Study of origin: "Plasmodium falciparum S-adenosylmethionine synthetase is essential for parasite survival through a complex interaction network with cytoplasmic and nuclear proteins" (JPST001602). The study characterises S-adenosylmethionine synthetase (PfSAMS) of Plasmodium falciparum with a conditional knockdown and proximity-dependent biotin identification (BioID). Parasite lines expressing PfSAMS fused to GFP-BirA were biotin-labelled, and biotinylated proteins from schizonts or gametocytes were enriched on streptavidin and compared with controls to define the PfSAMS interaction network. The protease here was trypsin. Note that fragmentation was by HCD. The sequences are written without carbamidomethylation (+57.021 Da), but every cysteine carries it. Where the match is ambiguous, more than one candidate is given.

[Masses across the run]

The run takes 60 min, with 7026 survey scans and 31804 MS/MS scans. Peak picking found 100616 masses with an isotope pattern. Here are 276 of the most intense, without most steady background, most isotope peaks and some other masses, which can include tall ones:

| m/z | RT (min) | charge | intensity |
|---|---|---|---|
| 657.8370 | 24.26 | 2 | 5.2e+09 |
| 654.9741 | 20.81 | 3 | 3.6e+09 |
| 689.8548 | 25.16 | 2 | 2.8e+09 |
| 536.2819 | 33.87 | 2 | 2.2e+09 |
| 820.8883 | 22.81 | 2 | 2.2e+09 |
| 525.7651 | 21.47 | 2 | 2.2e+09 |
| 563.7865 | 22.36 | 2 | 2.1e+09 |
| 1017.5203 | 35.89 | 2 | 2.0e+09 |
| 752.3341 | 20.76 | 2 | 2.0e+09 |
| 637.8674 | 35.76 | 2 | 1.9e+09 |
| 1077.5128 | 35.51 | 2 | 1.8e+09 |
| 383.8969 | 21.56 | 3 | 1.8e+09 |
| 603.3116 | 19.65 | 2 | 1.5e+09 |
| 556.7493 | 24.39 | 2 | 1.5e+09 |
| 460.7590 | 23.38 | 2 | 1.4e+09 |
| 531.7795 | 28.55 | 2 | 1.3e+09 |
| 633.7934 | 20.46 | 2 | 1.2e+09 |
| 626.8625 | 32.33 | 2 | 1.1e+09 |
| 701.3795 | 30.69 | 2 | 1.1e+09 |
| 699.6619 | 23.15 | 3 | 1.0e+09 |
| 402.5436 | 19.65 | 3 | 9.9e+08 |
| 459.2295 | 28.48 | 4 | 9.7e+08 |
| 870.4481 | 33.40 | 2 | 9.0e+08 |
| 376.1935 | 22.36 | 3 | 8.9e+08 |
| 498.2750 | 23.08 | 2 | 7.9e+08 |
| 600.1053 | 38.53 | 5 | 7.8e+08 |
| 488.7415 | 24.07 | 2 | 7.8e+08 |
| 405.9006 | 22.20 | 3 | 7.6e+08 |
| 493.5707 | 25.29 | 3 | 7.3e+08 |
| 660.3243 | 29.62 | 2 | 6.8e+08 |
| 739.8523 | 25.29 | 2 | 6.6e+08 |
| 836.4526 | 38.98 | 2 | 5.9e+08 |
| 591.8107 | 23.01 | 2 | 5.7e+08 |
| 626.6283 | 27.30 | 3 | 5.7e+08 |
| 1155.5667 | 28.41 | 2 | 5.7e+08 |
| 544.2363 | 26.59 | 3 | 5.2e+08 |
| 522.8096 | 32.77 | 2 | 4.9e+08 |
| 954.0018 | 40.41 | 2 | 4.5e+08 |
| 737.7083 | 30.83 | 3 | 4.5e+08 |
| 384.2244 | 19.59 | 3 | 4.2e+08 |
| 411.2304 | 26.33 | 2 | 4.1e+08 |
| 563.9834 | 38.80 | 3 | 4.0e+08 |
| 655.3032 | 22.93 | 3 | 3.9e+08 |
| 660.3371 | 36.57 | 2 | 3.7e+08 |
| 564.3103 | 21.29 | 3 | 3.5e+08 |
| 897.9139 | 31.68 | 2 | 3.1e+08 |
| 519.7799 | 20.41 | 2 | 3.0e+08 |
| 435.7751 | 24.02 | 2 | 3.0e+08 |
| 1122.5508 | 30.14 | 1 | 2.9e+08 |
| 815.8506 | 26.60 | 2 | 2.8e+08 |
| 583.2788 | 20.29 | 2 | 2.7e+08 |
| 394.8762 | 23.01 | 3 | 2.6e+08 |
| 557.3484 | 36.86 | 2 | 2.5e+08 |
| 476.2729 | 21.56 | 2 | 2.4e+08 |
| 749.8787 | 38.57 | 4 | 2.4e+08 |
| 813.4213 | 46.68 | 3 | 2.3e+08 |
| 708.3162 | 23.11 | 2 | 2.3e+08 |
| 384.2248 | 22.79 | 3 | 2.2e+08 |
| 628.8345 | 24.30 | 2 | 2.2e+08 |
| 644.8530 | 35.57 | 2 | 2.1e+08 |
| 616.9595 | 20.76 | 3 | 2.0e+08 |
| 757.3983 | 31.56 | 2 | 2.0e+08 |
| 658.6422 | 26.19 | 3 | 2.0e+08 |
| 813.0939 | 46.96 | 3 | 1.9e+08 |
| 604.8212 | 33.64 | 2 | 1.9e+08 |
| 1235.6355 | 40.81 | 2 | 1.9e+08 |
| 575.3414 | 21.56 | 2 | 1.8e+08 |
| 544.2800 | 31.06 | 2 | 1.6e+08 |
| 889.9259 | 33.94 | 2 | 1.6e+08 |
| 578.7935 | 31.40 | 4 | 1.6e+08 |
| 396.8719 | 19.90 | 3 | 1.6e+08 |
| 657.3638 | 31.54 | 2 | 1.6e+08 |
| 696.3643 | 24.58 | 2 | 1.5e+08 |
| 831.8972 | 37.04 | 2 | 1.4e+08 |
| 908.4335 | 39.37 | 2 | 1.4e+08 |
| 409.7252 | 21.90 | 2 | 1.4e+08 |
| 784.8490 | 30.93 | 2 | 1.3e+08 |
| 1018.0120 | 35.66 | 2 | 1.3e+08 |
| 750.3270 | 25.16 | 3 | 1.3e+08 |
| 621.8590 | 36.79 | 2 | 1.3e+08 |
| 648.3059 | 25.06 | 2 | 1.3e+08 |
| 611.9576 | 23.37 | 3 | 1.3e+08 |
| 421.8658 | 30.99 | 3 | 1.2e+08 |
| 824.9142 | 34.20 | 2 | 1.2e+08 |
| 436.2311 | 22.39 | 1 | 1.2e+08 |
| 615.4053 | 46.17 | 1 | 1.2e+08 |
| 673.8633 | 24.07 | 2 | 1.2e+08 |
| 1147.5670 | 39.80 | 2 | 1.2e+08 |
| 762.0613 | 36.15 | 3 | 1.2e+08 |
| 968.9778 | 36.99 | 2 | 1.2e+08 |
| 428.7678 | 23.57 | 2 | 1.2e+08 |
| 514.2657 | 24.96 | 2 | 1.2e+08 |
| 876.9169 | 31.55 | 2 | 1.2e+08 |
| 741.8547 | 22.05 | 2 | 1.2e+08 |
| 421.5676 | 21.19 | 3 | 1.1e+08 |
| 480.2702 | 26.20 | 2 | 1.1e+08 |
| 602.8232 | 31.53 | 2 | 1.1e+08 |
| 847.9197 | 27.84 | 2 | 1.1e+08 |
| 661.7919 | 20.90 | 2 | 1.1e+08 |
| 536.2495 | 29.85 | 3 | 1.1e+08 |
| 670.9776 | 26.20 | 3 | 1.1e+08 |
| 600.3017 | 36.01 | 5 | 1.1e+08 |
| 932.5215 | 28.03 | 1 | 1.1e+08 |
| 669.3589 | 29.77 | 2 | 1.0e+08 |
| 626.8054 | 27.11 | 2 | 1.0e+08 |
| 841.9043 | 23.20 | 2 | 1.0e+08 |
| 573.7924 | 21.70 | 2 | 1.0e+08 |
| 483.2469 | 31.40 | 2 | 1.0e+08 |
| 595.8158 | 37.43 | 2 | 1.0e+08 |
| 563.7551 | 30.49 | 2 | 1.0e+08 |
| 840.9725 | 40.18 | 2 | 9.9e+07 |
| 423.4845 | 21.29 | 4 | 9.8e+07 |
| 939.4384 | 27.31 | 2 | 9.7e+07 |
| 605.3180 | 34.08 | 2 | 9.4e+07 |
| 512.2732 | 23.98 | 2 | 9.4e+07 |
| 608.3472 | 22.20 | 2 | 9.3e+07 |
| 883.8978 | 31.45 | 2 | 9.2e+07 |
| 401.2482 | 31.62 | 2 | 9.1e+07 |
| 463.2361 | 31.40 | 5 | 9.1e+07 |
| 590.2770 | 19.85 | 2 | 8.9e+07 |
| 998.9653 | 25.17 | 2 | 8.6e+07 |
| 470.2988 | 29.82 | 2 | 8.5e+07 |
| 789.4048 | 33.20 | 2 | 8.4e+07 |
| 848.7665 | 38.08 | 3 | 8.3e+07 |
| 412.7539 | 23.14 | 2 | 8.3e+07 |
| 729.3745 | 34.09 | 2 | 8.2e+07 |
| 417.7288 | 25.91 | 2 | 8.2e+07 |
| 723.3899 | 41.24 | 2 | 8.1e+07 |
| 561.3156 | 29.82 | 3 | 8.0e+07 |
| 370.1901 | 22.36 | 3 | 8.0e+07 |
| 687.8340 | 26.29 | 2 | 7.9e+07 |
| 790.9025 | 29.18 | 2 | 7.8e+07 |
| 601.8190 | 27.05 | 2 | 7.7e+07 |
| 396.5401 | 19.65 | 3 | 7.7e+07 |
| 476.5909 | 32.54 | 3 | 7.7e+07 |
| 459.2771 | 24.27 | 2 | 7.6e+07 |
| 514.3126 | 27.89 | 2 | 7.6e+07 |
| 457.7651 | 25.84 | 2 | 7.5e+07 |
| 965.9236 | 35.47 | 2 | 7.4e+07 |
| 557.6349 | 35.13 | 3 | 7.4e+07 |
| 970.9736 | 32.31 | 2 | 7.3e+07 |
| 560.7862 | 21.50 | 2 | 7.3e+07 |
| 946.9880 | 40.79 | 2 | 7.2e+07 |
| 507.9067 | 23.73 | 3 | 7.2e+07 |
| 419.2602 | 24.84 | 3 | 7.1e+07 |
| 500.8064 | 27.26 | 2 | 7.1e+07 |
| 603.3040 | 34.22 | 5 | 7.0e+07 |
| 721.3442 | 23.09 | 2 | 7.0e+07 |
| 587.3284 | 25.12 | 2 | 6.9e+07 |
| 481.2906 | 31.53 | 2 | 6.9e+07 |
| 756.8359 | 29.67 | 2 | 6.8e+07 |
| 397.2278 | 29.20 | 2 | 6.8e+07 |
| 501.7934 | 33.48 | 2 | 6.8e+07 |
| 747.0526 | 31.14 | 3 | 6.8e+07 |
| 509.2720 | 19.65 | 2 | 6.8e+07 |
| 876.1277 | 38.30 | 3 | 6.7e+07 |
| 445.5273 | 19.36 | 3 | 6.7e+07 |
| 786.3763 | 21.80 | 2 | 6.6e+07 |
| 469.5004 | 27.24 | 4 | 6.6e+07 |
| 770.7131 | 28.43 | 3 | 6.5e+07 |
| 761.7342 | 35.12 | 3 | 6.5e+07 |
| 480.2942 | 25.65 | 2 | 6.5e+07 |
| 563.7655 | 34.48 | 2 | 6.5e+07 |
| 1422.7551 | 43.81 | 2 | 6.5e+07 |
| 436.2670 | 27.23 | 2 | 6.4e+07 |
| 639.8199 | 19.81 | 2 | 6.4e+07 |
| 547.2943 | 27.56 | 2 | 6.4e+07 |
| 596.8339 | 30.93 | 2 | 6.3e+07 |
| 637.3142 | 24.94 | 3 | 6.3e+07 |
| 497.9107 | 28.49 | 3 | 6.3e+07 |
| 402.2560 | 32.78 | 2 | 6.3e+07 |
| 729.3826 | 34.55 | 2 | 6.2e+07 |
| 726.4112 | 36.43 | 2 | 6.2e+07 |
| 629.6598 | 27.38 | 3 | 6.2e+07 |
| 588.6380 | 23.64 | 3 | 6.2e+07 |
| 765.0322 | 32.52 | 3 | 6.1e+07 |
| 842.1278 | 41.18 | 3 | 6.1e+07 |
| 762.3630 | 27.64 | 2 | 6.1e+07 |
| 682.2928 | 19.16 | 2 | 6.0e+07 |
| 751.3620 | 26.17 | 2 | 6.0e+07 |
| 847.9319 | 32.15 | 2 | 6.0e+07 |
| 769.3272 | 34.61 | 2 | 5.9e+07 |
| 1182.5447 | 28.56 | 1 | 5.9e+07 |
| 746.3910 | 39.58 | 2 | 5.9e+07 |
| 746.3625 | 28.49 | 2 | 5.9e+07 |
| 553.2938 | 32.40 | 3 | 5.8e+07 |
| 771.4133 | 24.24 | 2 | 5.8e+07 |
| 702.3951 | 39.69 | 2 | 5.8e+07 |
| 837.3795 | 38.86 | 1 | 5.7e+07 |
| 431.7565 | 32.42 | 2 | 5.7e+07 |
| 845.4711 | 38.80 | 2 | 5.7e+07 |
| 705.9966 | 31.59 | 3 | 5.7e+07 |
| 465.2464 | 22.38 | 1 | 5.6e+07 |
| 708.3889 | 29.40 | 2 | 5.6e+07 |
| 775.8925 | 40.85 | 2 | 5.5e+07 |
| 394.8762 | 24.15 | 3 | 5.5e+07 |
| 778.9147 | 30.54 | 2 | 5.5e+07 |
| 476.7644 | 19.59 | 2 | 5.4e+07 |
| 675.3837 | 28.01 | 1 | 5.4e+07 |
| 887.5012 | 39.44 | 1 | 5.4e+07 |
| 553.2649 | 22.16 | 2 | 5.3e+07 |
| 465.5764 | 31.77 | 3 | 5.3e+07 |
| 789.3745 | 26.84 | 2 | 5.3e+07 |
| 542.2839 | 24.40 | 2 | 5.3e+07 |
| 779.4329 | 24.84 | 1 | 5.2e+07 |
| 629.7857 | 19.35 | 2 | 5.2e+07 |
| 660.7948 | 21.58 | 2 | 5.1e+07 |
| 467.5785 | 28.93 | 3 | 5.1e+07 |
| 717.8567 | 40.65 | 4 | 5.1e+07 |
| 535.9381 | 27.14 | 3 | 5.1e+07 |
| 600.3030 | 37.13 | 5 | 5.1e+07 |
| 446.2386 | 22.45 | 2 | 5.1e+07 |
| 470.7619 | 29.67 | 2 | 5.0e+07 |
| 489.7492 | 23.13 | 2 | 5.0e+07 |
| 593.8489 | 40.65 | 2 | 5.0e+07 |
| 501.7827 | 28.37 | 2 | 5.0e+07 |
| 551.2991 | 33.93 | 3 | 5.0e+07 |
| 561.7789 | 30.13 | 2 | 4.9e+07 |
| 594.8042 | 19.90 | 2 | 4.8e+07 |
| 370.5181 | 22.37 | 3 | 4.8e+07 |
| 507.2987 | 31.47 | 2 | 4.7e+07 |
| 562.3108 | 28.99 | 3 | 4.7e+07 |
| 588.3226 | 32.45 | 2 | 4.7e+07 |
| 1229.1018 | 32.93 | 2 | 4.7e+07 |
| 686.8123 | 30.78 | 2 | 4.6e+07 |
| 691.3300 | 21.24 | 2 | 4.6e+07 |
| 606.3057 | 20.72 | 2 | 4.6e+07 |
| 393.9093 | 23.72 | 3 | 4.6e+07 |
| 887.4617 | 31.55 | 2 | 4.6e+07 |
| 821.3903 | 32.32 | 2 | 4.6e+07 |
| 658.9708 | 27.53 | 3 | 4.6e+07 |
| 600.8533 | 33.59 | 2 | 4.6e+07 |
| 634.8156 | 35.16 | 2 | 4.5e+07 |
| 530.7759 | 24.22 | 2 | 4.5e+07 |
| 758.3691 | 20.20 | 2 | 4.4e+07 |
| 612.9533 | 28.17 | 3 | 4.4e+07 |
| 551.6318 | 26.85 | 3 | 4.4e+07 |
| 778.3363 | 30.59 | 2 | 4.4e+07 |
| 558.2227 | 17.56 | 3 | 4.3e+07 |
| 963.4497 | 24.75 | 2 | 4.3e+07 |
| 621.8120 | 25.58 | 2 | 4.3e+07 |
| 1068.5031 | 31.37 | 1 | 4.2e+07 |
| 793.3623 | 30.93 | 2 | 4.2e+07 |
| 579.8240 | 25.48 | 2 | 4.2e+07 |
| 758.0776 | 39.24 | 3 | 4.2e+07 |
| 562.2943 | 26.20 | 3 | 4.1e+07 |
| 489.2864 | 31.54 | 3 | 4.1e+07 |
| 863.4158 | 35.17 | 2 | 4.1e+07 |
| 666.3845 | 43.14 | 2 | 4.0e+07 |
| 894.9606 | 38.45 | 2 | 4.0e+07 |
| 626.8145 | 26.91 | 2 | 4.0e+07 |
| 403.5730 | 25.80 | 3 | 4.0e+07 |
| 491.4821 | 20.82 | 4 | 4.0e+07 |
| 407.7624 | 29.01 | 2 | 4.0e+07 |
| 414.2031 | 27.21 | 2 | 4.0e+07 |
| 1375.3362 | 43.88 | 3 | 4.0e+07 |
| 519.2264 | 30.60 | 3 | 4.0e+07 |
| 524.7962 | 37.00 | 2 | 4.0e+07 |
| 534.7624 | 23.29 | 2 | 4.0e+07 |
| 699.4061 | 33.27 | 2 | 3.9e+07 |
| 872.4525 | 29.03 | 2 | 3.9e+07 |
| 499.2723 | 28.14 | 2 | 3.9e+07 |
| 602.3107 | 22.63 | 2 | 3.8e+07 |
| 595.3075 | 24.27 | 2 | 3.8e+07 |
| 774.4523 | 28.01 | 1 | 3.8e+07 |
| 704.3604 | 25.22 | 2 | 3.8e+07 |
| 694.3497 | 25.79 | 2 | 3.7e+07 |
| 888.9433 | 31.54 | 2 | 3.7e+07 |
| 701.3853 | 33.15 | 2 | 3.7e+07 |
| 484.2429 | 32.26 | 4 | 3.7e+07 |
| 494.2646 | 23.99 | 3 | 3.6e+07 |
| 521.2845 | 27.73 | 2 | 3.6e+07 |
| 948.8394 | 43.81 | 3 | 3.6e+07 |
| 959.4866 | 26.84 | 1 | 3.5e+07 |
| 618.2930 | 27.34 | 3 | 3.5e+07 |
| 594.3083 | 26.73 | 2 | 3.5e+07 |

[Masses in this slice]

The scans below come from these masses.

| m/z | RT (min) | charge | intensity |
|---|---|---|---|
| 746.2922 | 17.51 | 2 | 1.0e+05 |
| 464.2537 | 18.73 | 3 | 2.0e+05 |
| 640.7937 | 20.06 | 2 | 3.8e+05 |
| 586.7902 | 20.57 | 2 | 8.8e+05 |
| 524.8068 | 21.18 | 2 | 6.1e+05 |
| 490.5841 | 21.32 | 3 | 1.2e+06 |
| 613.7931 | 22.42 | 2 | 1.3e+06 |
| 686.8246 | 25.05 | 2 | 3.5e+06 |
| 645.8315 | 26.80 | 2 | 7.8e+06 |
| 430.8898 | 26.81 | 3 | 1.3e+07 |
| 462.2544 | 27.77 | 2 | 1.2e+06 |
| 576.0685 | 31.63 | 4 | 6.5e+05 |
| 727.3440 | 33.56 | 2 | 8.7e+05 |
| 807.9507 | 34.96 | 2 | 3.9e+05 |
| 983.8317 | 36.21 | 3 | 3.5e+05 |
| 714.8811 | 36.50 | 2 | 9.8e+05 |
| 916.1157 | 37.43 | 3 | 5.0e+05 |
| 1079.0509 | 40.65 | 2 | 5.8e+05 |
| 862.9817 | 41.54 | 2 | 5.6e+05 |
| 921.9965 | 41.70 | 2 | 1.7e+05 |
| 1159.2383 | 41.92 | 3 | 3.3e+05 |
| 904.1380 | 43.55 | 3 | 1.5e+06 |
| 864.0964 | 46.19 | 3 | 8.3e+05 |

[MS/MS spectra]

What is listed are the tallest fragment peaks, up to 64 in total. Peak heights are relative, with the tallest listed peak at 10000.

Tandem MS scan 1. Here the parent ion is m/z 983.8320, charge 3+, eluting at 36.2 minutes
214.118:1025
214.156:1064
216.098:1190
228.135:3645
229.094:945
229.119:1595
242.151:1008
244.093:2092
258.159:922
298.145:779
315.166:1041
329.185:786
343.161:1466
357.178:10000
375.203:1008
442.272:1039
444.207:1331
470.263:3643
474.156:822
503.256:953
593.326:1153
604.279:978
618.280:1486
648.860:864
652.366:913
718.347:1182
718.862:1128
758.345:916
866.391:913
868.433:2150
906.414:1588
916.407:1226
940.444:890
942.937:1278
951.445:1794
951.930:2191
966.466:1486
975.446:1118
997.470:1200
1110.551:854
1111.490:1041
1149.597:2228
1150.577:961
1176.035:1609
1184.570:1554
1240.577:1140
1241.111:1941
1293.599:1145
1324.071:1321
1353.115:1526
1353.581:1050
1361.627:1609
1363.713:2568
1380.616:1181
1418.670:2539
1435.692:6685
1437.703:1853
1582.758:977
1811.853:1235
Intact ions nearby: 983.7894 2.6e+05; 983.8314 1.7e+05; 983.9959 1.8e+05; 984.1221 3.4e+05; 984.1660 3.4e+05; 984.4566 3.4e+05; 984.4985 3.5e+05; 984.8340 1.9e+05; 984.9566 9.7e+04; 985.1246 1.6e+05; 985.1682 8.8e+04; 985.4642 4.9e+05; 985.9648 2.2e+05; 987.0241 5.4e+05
Sequence: IDQIINVETINNFPNNIEHIDQNNK (confident)
Peaks accounted for:
375.203	y(3)
503.256	y(4)
618.280	y(5)
868.433	y(7)
997.470	y(8)
1110.551	y(9)
1435.692	y(12)
718.347	y(12)++
1582.758	y(13)
229.119	b(2)
357.178	b(3)
470.263	b(4)
604.279	y(10)-NH3++
329.185	a(3)
343.161	int NVE
444.207	int NVET

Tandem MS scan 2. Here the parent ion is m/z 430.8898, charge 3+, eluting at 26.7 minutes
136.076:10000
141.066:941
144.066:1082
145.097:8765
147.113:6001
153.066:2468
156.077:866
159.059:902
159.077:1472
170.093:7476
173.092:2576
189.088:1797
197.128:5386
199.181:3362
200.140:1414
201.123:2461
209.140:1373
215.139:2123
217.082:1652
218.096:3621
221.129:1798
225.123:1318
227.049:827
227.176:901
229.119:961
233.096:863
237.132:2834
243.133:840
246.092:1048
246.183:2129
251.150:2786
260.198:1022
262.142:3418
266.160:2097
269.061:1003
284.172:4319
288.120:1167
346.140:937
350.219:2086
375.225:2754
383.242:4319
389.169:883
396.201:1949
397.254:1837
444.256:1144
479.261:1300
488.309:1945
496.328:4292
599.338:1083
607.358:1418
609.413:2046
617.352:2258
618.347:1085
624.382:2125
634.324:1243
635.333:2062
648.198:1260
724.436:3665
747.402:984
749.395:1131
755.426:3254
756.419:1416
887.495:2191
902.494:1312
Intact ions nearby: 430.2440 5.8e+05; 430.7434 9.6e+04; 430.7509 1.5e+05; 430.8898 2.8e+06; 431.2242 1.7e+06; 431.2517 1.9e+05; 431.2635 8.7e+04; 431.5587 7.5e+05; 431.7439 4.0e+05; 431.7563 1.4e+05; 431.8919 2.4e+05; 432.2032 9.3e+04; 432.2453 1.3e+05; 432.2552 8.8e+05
Sequence: NMGTYDIIHVK (confident)
Peaks accounted for:
147.113	y(1)
246.183	y(2)
383.242	y(3)
496.328	y(4)
609.413	y(5)
724.436	y(6)
887.495	y(7)
444.256	y(7)++
246.092	b(2)
218.096	a(2)
350.219	int IHV
479.261	int DIIH
136.076	immonium Y

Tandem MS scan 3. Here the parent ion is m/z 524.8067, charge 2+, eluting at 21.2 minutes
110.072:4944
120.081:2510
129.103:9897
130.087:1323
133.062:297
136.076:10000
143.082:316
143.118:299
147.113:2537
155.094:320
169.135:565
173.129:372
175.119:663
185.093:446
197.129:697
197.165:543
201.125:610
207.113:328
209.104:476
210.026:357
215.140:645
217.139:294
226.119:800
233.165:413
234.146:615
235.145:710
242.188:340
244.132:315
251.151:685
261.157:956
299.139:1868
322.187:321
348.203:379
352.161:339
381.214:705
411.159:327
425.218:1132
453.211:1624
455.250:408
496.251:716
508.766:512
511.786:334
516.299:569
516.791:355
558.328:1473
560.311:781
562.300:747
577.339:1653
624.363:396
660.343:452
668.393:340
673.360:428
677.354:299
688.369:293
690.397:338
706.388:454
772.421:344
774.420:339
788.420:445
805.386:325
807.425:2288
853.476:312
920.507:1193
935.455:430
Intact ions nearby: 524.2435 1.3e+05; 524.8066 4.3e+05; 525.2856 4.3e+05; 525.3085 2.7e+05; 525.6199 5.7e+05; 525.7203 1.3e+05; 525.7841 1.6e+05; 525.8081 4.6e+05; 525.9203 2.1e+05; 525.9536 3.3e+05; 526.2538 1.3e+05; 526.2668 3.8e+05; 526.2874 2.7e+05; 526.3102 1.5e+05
Sequence: KLTEPVFSK (confident)
Peaks accounted for:
147.113	y(1)
234.146	y(2)
381.214	y(3)
577.339	y(5)
706.388	y(6)
807.425	y(7)
920.507	y(8)
242.188	b(2)
668.393	b(6)
129.103	y(1)-H2O
130.087	y(1)-NH3
560.311	y(5)-NH3
688.369	y(6)-H2O
455.250	b(4)-NH3
516.299	p-NH3++
120.081	immonium F

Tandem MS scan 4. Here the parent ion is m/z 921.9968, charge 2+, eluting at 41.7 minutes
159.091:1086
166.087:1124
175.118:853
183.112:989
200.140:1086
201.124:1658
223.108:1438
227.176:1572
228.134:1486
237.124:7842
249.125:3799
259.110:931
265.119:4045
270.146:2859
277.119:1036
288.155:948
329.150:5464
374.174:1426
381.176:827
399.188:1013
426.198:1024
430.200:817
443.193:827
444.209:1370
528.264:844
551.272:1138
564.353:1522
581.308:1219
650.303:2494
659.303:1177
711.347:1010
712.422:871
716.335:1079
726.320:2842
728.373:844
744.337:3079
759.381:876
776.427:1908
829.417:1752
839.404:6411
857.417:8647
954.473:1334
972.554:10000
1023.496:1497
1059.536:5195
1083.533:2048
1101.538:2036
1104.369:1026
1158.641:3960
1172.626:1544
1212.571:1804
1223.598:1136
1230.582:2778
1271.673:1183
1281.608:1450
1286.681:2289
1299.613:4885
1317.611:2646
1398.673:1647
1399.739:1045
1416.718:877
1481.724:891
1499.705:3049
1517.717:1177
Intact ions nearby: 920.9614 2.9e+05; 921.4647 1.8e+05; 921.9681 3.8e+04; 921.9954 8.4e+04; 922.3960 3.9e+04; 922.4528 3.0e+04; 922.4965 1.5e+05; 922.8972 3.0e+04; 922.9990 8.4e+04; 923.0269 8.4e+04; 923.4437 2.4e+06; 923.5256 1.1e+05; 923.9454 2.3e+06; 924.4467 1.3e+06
Sequence: LNSELQWPVPDIYLR (confident)
Peaks accounted for:
175.118	y(1)
564.353	y(4)
776.427	y(6)
972.554	y(8)
1158.641	y(9)
1286.681	y(10)
228.134	b(2)
444.209	b(4)
426.198	b(4)-H2O
200.140	a(2)
159.091	immonium W

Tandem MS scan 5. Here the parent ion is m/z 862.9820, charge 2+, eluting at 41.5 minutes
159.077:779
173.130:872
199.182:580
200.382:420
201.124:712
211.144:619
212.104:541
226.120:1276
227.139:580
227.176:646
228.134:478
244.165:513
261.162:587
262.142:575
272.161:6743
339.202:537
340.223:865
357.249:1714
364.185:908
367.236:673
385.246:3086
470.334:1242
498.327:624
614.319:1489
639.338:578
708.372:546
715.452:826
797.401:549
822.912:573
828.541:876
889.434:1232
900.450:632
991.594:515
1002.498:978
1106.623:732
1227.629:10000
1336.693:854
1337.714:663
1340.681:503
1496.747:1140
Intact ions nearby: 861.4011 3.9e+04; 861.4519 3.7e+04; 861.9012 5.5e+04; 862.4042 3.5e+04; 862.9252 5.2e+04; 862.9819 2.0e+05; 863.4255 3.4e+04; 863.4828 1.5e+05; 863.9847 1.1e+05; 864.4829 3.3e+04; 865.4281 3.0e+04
Sequence: TGLLLPQLSYDLTYK (confident)
Peaks accounted for:
639.338	y(5)
889.434	y(7)
1227.629	y(10)
614.319	y(10)++
159.077	b(2)
272.161	b(3)
385.246	b(4)
498.327	b(5)
367.236	b(4)-H2O
244.165	a(3)
357.249	a(4)
470.334	a(5)
173.130	int LS-CO
199.182	int LL-CO
201.124	int LS
211.144	int LP
226.120	int PQ
227.176	int LL
339.202	int LPQ
364.185	int LSY

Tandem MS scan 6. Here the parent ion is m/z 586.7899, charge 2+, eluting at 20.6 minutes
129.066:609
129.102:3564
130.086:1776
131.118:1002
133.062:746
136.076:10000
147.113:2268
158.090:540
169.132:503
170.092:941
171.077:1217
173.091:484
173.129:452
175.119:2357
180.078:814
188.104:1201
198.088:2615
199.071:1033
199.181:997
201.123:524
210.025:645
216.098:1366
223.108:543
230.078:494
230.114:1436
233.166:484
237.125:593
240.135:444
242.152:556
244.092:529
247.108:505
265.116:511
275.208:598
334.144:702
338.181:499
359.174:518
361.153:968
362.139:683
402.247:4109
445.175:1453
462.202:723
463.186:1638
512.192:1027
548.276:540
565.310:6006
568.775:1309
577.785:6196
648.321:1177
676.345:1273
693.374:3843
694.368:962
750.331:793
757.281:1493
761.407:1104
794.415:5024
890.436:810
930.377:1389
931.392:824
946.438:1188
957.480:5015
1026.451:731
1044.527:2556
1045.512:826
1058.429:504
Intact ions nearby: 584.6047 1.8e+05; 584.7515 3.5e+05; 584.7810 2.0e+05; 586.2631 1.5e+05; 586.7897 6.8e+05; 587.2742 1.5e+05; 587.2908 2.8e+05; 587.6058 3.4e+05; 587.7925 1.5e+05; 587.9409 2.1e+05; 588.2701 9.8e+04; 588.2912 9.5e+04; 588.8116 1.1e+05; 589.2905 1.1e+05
Sequence: QSYTQYGGLR (confident)
Peaks accounted for:
175.119	y(1)
402.247	y(4)
565.310	y(5)
693.374	y(6)
794.415	y(7)
957.480	y(8)
1044.527	y(9)
216.098	b(2)
158.090	y(1)-NH3
548.276	y(5)-NH3
676.345	y(6)-NH3
198.088	b(2)-H2O
199.071	b(2)-NH3
361.153	b(3)-H2O
362.139	b(3)-NH3
462.202	b(4)-H2O
463.186	b(4)-NH3
188.104	a(2)
577.785	p-H2O++
230.114	int TQ
136.076	immonium Y

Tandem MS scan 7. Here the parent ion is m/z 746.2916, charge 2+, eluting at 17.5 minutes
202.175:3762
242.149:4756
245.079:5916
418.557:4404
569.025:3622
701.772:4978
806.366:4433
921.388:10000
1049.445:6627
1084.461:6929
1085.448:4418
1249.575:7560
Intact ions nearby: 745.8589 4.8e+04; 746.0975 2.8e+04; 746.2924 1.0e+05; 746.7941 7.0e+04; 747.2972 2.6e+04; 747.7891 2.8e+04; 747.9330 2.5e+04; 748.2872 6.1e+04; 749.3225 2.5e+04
Sequence: EDYYDDNDSVEK (fairly confident)
Peaks accounted for:
806.366	y(7)
921.388	y(8)
1084.461	y(9)
245.079	b(2)

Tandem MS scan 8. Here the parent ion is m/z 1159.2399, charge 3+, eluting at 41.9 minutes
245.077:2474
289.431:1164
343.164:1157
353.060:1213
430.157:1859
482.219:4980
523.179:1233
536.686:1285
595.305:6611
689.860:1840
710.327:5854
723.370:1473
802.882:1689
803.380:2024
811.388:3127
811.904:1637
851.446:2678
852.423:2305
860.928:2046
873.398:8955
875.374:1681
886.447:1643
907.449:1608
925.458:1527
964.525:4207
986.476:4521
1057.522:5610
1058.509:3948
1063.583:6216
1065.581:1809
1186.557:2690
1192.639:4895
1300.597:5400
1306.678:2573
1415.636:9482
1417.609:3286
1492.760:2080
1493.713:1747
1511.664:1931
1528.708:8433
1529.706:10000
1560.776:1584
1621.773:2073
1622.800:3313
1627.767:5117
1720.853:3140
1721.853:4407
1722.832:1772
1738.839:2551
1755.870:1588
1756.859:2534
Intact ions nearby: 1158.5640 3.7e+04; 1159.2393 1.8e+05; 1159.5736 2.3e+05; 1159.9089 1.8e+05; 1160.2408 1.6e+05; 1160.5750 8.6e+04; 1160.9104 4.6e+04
Sequence: NATLSVHQLVENADEVQVIDNEALYDICFR (confident)
Peaks accounted for:
482.219	y(3)
595.305	y(4)
710.327	y(5)
873.398	y(6)
986.476	y(7)
1057.522	y(8)
1186.557	y(9)
1300.597	y(10)
1415.636	y(11)
1528.708	y(12)
1627.767	y(13)
1755.870	y(14)
723.370	b(7)
851.446	b(8)
964.525	b(9)
1063.583	b(10)
1192.639	b(11)
1306.678	b(12)
1492.760	b(14)
1621.773	b(15)
811.388	b(15)++
1720.853	b(16)
860.928	b(16)++
1511.664	y(12)-NH3
1738.839	y(14)-NH3
1529.706	y(26)-H2O++
802.882	b(15)-NH3++
852.423	b(16)-NH3++
245.077	int DE
343.164	int VEN
430.157	int ENAD
803.380	b(15)-NH3++ isotope
1721.853	b(16) isotope
1756.859	y(14) isotope

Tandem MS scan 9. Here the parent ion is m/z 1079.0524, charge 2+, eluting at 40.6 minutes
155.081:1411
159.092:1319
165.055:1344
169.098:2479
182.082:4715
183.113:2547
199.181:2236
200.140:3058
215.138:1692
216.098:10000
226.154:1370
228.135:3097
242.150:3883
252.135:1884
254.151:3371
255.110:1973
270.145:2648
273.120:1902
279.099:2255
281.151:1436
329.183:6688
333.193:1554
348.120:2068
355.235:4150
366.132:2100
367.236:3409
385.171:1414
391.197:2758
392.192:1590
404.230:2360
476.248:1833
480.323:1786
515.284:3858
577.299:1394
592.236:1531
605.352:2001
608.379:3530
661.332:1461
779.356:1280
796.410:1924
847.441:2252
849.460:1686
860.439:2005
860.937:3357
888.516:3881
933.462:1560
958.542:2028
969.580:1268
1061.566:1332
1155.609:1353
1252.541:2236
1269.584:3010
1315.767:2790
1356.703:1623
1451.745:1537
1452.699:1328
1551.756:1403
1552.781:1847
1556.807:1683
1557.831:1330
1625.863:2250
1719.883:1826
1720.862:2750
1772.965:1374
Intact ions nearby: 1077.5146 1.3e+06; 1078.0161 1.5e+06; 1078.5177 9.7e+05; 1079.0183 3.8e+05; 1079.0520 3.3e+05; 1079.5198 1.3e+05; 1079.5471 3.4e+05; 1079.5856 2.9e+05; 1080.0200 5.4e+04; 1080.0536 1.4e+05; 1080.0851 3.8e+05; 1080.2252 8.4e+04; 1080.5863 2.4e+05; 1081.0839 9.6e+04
Sequence: SQIFTTYADNQPGVLIQVY (fairly confident)
Peaks accounted for:
182.082	y(1)
281.151	y(2)
888.516	y(8)
216.098	b(2)
329.183	b(3)
476.248	b(4)
577.299	b(5)
1269.584	b(11)
391.197	y(3)-H2O
661.332	b(6)-NH3
1252.541	b(11)-NH3
254.151	int PGV
355.235	int LIQ
367.236	int PGVL
480.323	int PGVLI
608.379	int PGVLIQ

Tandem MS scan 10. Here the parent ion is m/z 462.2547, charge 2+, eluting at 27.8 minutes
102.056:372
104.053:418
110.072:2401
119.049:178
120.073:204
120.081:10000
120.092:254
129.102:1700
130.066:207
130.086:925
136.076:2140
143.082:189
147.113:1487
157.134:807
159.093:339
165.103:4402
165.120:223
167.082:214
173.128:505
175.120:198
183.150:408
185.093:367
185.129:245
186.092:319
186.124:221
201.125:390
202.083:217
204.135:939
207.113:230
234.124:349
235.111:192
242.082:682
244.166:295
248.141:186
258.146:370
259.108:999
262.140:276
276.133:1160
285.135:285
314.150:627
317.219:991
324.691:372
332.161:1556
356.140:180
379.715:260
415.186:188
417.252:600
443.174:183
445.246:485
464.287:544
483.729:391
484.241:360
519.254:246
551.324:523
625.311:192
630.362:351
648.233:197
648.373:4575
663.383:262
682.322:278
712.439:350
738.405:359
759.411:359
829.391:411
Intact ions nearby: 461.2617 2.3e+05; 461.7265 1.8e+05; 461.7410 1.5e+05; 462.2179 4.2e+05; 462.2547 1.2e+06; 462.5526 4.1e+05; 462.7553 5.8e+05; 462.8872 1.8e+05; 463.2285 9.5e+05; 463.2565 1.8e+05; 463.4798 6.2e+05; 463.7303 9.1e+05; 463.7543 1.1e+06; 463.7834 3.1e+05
Sequence: FQPSFLGK (confident)
Peaks accounted for:
147.113	y(1)
204.135	y(2)
317.219	y(3)
464.287	y(4)
551.324	y(5)
648.373	y(6)
324.691	y(6)++
276.133	b(2)
129.102	y(1)-H2O
130.086	y(1)-NH3
186.124	y(2)-H2O
630.362	y(6)-H2O
759.411	y(7)-NH3
379.715	y(7)-H2O++
259.108	b(2)-NH3
248.141	a(2)
167.082	int PS-H2O
185.093	int PS
314.150	int PSF-H2O
332.161	int PSF
445.246	int PSFL
120.081	immonium F

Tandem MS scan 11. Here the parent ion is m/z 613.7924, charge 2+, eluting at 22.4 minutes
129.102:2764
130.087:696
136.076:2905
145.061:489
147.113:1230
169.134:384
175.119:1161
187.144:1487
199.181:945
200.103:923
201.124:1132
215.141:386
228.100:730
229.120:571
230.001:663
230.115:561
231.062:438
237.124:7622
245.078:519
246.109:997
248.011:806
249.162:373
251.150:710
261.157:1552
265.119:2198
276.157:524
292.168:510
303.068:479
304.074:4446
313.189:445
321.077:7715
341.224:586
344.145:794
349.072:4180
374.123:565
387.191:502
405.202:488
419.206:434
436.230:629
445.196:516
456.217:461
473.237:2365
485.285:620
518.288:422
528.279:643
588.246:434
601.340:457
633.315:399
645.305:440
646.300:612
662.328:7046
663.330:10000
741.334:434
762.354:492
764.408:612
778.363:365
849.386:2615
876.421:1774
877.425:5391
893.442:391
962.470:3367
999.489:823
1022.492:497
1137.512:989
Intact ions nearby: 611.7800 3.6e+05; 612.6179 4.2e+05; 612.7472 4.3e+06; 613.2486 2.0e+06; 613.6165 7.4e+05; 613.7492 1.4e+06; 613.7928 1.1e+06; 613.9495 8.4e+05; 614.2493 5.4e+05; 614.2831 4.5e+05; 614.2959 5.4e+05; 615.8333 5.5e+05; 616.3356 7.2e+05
Sequence: TYLSEDIEEK (confident)
Peaks accounted for:
147.113	y(1)
276.157	y(2)
405.202	y(3)
518.288	y(4)
633.315	y(5)
762.354	y(6)
849.386	y(7)
962.470	y(8)
265.119	b(2)
129.102	y(1)-H2O
130.087	y(1)-NH3
387.191	y(3)-H2O
237.124	a(2)
445.196	int LSED
136.076	immonium Y
Likely interfering peptide: SGTLDDIDEEYKPDNK (3+, m/z 613.62): b(2) 145.061, b(3) 246.109, y(2) 261.157, y(4) 473.237, y(7) 893.442, y(9) 1137.512

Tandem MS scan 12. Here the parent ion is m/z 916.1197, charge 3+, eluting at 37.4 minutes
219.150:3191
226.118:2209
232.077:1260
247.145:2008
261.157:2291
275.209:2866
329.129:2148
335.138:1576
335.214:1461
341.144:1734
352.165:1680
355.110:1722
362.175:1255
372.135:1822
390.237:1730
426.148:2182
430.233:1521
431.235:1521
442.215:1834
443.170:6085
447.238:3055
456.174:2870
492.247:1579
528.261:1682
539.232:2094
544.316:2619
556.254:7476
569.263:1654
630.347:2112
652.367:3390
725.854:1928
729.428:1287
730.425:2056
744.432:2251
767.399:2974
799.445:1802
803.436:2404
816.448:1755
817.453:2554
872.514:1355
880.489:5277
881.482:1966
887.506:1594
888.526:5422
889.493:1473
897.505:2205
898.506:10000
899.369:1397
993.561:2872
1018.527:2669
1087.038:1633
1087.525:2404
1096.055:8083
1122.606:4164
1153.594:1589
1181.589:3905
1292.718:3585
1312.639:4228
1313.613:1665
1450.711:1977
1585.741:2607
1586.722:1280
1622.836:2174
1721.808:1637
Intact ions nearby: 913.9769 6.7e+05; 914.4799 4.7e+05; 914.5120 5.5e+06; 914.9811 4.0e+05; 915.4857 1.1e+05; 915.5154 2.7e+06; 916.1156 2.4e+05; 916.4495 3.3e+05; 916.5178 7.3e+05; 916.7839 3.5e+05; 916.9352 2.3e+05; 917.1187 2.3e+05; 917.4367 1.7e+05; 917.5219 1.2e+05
Sequence: NPCAIPQDDLSNEGIEIIDYVDKK (confident)
Peaks accounted for:
275.209	y(2)
390.237	y(3)
652.367	y(5)
767.399	y(6)
880.489	y(7)
993.561	y(8)
1122.606	y(9)
1292.718	y(11)
1622.836	y(14)
1096.055	y(19)++
372.135	b(3)
443.170	b(4)
556.254	b(5)
1087.038	y(19)-H2O++
1087.525	y(19)-NH3++
355.110	b(3)-NH3
426.148	b(4)-NH3
539.232	b(5)-NH3
528.261	a(5)
329.129	int PCA
442.215	int PCAI
456.174	int PQDD
569.263	int PQDDL
Likely interfering peptide: VFDSAMYETDLLWNK (2+, m/z 916.44): b(2) 247.145, y(2) 261.157, b(3) 362.175, y(3) 447.238, y(8) 1018.527, y(9) 1181.589, y(10) 1312.639

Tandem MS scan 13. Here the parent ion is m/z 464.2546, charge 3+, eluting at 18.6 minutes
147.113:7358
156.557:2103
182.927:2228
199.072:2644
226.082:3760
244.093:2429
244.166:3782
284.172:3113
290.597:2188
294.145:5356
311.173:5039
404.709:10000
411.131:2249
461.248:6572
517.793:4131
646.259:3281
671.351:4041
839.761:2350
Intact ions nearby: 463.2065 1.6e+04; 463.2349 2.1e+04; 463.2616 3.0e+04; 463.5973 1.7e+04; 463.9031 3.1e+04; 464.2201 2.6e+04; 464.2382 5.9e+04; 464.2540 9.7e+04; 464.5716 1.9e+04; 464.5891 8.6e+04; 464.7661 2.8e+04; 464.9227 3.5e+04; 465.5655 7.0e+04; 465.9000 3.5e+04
Sequence: ENILLHNSSVHK (confident)
Peaks accounted for:
147.113	y(1)
284.172	y(2)
671.351	y(6)
404.709	y(7)++
517.793	y(9)++
244.093	b(2)
461.248	b(8)++
226.082	b(2)-H2O

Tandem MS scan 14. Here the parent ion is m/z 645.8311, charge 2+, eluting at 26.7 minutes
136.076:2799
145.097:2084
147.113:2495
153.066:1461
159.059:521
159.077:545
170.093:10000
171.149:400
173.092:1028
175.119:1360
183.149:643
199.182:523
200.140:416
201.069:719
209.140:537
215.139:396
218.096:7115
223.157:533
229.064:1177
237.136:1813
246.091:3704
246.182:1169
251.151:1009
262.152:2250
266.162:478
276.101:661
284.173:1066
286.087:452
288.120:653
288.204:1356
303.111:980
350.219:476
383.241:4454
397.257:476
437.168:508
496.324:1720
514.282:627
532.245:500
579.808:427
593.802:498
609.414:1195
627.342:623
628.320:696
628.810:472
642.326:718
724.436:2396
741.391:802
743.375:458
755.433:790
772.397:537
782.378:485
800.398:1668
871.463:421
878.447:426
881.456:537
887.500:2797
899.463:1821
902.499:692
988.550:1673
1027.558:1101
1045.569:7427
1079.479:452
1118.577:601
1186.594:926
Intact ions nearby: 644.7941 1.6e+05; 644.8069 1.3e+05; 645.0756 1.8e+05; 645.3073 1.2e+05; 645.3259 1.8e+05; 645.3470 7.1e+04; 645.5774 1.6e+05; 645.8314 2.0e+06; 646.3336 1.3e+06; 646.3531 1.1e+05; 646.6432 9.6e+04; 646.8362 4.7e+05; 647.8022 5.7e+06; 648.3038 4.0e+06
The same neutral mass as scan 2, at another charge and at about the same time. Recurring here: scan 2's b(2), y(1), y(2), y(3), y(4), y(5), y(6) and y(7).
Sequence: NMGTYDIIHVK (confident)
Peaks accounted for:
147.113	y(1)
246.182	y(2)
383.241	y(3)
496.324	y(4)
609.414	y(5)
724.436	y(6)
887.500	y(7)
988.550	y(8)
1045.569	y(9)
246.091	b(2)
303.111	b(3)
1027.558	y(9)-H2O
514.282	y(9)-H2O++
579.808	y(10)-H2O++
229.064	b(2)-NH3
286.087	b(3)-NH3
218.096	a(2)
159.077	int GT
209.140	int HV-CO
223.157	int IH-CO
237.136	int HV
251.151	int IH
350.219	int IHV
437.168	int GTYD
136.076	immonium Y

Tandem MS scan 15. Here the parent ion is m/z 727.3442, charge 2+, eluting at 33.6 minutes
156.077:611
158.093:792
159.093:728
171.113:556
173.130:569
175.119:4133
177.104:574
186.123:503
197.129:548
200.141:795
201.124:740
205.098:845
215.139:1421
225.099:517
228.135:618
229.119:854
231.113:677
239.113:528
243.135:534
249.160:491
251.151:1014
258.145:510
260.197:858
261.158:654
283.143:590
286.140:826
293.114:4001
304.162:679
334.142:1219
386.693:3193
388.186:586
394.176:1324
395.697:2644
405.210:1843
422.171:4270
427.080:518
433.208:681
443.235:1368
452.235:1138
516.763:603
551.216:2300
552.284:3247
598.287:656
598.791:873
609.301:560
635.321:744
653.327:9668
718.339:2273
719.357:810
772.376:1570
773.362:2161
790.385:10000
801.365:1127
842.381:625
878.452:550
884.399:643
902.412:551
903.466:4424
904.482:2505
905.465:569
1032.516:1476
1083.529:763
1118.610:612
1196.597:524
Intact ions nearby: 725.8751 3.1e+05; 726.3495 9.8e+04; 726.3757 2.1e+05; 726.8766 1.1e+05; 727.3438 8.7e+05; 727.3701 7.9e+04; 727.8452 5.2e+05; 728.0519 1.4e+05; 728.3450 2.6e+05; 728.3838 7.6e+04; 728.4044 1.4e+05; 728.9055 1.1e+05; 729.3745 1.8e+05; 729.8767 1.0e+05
Sequence: (-17.03)-QFYELHTFTER (confident)
Peaks accounted for:
175.119	y(1)
304.162	y(2)
405.210	y(3)
552.284	y(4)
653.327	y(5)
790.385	y(6)
395.697	y(6)++
903.466	y(7)
452.235	y(7)++
1032.516	y(8)
516.763	y(8)++
598.287	y(9)++
422.171	b(3)
551.216	b(4)
801.365	b(6)
902.412	b(7)
158.093	y(1)-NH3
388.186	y(3)-NH3
635.321	y(5)-H2O
772.376	y(6)-H2O
773.362	y(6)-NH3
386.693	y(6)-H2O++
443.235	y(7)-H2O++
884.399	b(7)-H2O
231.113	a(2)
394.176	a(3)
718.339	p-H2O++
215.139	int EL-CO
239.113	int HT
243.135	int EL
251.151	int LH
293.114	int YE
598.791	y(9)++ isotope

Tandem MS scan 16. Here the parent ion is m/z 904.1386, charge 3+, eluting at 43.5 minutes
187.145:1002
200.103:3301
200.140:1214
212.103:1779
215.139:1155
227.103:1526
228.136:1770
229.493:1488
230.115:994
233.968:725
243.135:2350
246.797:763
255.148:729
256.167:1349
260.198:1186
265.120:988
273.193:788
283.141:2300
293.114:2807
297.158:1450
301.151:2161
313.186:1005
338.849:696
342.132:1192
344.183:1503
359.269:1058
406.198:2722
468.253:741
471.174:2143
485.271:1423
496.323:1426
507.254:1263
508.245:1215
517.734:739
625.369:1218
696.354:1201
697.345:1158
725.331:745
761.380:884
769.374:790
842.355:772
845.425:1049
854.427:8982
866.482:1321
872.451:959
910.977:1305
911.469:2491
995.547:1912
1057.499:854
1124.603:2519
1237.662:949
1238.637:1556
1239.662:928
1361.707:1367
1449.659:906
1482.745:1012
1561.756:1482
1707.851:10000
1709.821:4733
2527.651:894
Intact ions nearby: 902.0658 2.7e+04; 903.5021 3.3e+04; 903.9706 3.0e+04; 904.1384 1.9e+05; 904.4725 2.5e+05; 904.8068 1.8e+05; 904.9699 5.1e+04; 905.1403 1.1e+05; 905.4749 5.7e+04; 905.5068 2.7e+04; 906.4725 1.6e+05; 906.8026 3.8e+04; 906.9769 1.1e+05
Sequence: AIAQTIEYLPEDEIEEQLEHVIK (confident)
Peaks accounted for:
260.198	y(2)
359.269	y(3)
496.323	y(4)
625.369	y(5)
313.186	y(5)++
995.547	y(8)
1124.603	y(9)
1237.662	y(10)
1707.851	y(14)
854.427	y(14)++
910.977	y(15)++
256.167	b(3)
485.271	b(5)
845.425	y(14)-H2O++
468.253	b(5)-NH3
872.451	b(8)-H2O
283.141	int AQT-H2O
301.151	int AQT
342.132	int PED
344.183	int TIE
406.198	int IEY
471.174	int PEDE

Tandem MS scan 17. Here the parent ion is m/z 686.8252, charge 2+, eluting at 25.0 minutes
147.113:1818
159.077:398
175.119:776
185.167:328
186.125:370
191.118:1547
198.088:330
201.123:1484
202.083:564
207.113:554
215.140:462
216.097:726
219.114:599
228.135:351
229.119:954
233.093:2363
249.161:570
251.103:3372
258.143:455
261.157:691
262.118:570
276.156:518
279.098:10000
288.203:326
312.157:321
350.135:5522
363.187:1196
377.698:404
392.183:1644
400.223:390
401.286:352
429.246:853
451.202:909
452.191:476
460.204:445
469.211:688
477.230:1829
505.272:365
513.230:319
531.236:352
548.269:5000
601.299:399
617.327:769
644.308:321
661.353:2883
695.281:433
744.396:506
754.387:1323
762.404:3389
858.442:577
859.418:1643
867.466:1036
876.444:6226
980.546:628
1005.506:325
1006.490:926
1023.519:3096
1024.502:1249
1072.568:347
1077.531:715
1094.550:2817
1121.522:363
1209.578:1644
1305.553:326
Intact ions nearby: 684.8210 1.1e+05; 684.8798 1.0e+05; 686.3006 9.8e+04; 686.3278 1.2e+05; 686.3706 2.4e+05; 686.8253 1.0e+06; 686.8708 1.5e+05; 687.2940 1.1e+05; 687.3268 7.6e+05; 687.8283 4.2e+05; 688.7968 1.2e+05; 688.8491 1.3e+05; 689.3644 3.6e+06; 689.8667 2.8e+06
Sequence: YDAFNTIANSEK (confident)
Peaks accounted for:
147.113	y(1)
276.156	y(2)
363.187	y(3)
477.230	y(4)
548.269	y(5)
661.353	y(6)
762.404	y(7)
876.444	y(8)
1023.519	y(9)
1094.550	y(10)
1209.578	y(11)
279.098	b(2)
350.135	b(3)
258.143	y(2)-H2O
460.204	y(4)-NH3
744.396	y(7)-H2O
858.442	y(8)-H2O
859.418	y(8)-NH3
1005.506	y(9)-H2O
1006.490	y(9)-NH3
1077.531	y(10)-NH3
251.103	a(2)
191.118	int AF-CO
198.088	int NT-H2O
202.083	int NS
215.140	int TI
216.097	int NT
219.114	int AF
262.118	int FN
400.223	int NTIA

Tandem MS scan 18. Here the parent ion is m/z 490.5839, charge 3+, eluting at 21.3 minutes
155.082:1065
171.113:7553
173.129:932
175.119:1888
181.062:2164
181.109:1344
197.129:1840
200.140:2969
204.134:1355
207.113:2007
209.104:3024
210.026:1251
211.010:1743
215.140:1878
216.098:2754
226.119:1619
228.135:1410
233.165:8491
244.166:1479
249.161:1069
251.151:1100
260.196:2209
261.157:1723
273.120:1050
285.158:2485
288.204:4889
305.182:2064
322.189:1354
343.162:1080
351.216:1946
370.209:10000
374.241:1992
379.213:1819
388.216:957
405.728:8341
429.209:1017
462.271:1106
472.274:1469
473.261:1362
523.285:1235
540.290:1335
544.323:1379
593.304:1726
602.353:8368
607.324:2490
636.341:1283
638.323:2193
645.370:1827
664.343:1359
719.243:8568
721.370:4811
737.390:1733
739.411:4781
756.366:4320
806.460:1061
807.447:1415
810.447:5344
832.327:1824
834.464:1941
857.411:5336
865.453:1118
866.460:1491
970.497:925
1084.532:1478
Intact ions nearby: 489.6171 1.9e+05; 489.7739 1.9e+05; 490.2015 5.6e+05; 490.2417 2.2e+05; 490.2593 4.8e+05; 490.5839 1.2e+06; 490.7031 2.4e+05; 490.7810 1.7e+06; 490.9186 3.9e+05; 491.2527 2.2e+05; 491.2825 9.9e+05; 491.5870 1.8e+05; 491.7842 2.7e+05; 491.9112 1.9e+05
Sequence: SQGINLTSEHDIR (confident)
Peaks accounted for:
175.119	y(1)
288.204	y(2)
540.290	y(4)
756.366	y(6)
857.411	y(7)
429.209	y(7)++
970.497	y(8)
1084.532	y(9)
216.098	b(2)
273.120	b(3)

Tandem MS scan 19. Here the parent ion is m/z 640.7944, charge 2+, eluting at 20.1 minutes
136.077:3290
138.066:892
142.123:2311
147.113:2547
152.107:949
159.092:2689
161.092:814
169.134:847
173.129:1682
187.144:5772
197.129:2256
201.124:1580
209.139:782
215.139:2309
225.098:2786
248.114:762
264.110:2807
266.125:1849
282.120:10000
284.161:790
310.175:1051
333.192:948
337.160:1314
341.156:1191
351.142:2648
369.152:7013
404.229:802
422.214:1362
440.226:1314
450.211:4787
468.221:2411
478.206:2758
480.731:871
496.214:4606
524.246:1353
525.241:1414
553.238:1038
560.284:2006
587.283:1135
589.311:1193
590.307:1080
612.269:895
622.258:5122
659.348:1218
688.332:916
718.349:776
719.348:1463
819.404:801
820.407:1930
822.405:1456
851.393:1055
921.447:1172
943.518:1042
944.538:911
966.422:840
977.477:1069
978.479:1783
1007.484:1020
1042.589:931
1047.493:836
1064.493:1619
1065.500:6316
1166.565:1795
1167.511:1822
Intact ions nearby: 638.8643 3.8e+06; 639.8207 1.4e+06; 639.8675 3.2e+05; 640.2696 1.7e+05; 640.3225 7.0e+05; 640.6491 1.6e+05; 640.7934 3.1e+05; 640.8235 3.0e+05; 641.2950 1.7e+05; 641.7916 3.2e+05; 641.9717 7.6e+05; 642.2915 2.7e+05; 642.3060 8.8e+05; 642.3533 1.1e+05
Sequence: LSNDYTYNYK (fairly confident)
Peaks accounted for:
147.113	y(1)
310.175	y(2)
587.283	y(4)
688.332	y(5)
851.393	y(6)
966.422	y(7)
201.124	b(2)
173.129	a(2)
136.077	immonium Y

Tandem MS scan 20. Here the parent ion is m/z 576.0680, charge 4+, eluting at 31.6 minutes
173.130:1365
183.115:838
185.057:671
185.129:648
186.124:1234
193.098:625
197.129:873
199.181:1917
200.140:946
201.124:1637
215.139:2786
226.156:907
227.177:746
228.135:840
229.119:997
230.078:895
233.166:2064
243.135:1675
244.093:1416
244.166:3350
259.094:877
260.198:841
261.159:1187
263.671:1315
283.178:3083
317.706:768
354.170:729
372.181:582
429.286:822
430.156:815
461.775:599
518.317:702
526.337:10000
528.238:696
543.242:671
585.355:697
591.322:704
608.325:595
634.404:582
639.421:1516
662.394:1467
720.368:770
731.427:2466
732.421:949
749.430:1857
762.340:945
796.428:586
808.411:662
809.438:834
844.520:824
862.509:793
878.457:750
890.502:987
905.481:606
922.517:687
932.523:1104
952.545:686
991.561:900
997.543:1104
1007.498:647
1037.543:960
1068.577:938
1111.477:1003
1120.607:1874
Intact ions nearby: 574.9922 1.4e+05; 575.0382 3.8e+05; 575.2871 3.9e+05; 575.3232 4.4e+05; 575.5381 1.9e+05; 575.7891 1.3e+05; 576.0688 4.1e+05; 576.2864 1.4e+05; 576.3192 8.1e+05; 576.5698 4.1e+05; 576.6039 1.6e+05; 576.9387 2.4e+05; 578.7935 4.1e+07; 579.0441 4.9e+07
Sequence: ILQHGLSIEELADNELPGKPK (confident)
Peaks accounted for:
244.166	y(2)
429.286	y(4)
526.337	y(5)
263.671	y(5)++
639.421	y(6)
997.543	y(9)
1068.577	y(10)
591.322	y(11)++
720.368	y(13)++
905.481	y(17)++
227.177	b(2)
662.394	b(6)
749.430	b(7)
862.509	b(8)
991.561	b(9)
1120.607	b(10)
226.156	y(2)-H2O
731.427	b(7)-H2O
844.520	b(8)-H2O
199.181	a(2)
634.404	a(6)
173.130	int LS-CO
183.115	int LS-H2O
185.129	int LA
186.124	int GK
201.124	int LS
215.139	int IE-CO
230.078	int DN
243.135	int IE
244.093	int NE
259.094	int EE
283.178	int PGK
430.156	int ADNE

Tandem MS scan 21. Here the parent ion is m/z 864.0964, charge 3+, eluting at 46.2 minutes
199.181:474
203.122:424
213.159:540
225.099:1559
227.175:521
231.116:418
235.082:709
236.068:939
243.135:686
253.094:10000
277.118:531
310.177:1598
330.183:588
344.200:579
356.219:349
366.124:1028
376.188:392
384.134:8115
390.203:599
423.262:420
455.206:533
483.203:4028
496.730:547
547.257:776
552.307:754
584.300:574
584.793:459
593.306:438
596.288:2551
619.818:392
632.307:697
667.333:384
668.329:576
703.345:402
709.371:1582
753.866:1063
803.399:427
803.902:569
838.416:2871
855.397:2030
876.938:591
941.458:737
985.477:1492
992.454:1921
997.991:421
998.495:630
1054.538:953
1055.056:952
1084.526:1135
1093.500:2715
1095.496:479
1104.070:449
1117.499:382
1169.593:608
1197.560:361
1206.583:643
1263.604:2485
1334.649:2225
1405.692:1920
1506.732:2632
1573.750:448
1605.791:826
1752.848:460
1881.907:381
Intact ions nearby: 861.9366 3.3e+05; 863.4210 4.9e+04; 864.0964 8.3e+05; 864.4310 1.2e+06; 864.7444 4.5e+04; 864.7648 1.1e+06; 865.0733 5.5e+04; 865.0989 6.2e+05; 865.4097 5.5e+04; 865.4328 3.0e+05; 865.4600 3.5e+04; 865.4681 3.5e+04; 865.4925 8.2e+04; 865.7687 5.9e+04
Sequence: DHMVLLEFVTAAGITHGMDELYK (confident)
Peaks accounted for:
310.177	y(2)
423.262	y(3)
552.307	y(4)
667.333	y(5)
855.397	y(7)
992.454	y(8)
496.730	y(8)++
1093.500	y(9)
547.257	y(9)++
1206.583	y(10)
1263.604	y(11)
632.307	y(11)++
1334.649	y(12)
1405.692	y(13)
703.345	y(13)++
1506.732	y(14)
753.866	y(14)++
1605.791	y(15)
803.399	y(15)++
1752.848	y(16)
876.938	y(16)++
1881.907	y(17)
941.458	y(17)++
997.991	y(18)++
1054.538	y(19)++
1104.070	y(20)++
1169.593	y(21)++
253.094	b(2)
384.134	b(3)
483.203	b(4)
596.288	b(5)
709.371	b(6)
838.416	b(7)
985.477	b(8)
593.306	b(10)++
1084.526	b(20)++
235.082	b(2)-H2O
366.124	b(3)-H2O
584.300	b(10)-H2O++
619.818	b(11)-H2O++
225.099	a(2)
455.206	a(4)
199.181	int LL-CO
203.122	int MV-CO
213.159	int VL
227.175	int LL
231.116	int MV
243.135	int LE
277.118	int EF
344.200	int MVL
356.219	int LLE
376.188	int EFV
390.203	int LEF
803.902	y(15)++ isotope
998.495	y(18)++ isotope

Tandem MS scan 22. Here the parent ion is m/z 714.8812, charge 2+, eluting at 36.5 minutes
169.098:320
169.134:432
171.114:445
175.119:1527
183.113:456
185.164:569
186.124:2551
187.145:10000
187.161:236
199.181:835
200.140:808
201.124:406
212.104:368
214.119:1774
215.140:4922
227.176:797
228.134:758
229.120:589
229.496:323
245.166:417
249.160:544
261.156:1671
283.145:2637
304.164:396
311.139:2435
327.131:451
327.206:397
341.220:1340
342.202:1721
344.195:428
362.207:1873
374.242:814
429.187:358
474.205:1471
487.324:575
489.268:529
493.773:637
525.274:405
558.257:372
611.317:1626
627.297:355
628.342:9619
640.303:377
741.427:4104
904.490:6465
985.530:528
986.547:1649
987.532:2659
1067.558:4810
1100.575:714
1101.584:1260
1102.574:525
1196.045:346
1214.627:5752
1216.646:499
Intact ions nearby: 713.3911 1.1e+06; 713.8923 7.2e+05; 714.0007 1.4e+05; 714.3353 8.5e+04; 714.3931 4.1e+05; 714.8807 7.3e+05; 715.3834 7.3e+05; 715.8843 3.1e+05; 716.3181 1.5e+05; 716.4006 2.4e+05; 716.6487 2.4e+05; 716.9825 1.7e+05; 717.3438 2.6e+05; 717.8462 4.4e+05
Sequence: TIFYYIPLNER (confident)
Peaks accounted for:
175.119	y(1)
304.164	y(2)
628.342	y(5)
741.427	y(6)
904.490	y(7)
1067.558	y(8)
1214.627	y(9)
215.140	b(2)
362.207	b(3)
525.274	b(4)
611.317	y(5)-NH3
344.195	b(3)-H2O
187.145	a(2)
200.140	int LN-CO
228.134	int LN
283.145	int FY-CO
311.139	int FY
474.205	int FYY

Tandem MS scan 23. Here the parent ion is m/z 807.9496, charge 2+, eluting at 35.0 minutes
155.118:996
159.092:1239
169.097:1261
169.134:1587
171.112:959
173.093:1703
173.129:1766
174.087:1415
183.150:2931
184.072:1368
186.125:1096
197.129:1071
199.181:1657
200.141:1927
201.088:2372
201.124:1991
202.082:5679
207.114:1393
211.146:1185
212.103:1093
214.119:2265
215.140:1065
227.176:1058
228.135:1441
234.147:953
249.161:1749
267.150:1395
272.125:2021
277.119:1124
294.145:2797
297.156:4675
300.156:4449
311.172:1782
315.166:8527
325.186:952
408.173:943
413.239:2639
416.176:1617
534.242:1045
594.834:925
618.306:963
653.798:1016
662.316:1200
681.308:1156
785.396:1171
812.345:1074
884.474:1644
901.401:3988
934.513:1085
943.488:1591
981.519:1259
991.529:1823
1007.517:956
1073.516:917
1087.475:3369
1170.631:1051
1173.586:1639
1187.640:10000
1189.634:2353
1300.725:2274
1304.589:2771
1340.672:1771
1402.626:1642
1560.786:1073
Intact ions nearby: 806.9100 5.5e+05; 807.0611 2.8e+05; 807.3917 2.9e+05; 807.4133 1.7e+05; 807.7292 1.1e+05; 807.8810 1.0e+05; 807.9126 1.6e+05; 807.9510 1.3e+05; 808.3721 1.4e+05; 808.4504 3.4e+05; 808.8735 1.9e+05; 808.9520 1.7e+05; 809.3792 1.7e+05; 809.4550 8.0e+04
Sequence: NSILPVQENNFLVK (fairly confident)
Peaks accounted for:
991.529	y(8)
1187.640	y(10)
1300.725	y(11)
202.082	b(2)
315.166	b(3)
184.072	b(2)-H2O
297.156	b(3)-H2O
174.087	a(2)
325.186	int PVQ

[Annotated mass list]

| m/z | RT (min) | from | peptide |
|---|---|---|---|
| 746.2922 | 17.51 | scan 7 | EDYYDDNDSVEK |
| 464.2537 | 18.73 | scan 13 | ENILLHNSSVHK |
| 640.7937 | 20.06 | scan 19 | LSNDYTYNYK |
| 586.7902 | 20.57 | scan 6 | QSYTQYGGLR |
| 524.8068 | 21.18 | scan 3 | KLTEPVFSK |
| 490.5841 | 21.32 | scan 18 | SQGINLTSEHDIR |
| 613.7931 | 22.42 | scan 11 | TYLSEDIEEK |
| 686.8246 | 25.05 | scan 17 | YDAFNTIANSEK |
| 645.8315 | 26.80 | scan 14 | NMGTYDIIHVK |
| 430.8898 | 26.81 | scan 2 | NMGTYDIIHVK |
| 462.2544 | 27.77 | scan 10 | FQPSFLGK |
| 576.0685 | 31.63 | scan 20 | ILQHGLSIEELADNELPGKPK |
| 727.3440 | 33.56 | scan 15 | (-17.03)-QFYELHTFTER |
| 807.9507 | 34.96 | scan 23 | NSILPVQENNFLVK |
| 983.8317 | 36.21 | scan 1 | IDQIINVETINNFPNNIEHIDQNNK |
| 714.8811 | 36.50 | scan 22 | TIFYYIPLNER |
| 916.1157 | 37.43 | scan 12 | NPCAIPQDDLSNEGIEIIDYVDKK |
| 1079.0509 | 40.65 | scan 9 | SQIFTTYADNQPGVLIQVY |
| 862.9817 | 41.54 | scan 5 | TGLLLPQLSYDLTYK |
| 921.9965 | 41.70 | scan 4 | LNSELQWPVPDIYLR |
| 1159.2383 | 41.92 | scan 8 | NATLSVHQLVENADEVQVIDNEALYDICFR |
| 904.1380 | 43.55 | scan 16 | AIAQTIEYLPEDEIEEQLEHVIK |
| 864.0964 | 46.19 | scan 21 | DHMVLLEFVTAAGITHGMDELYK |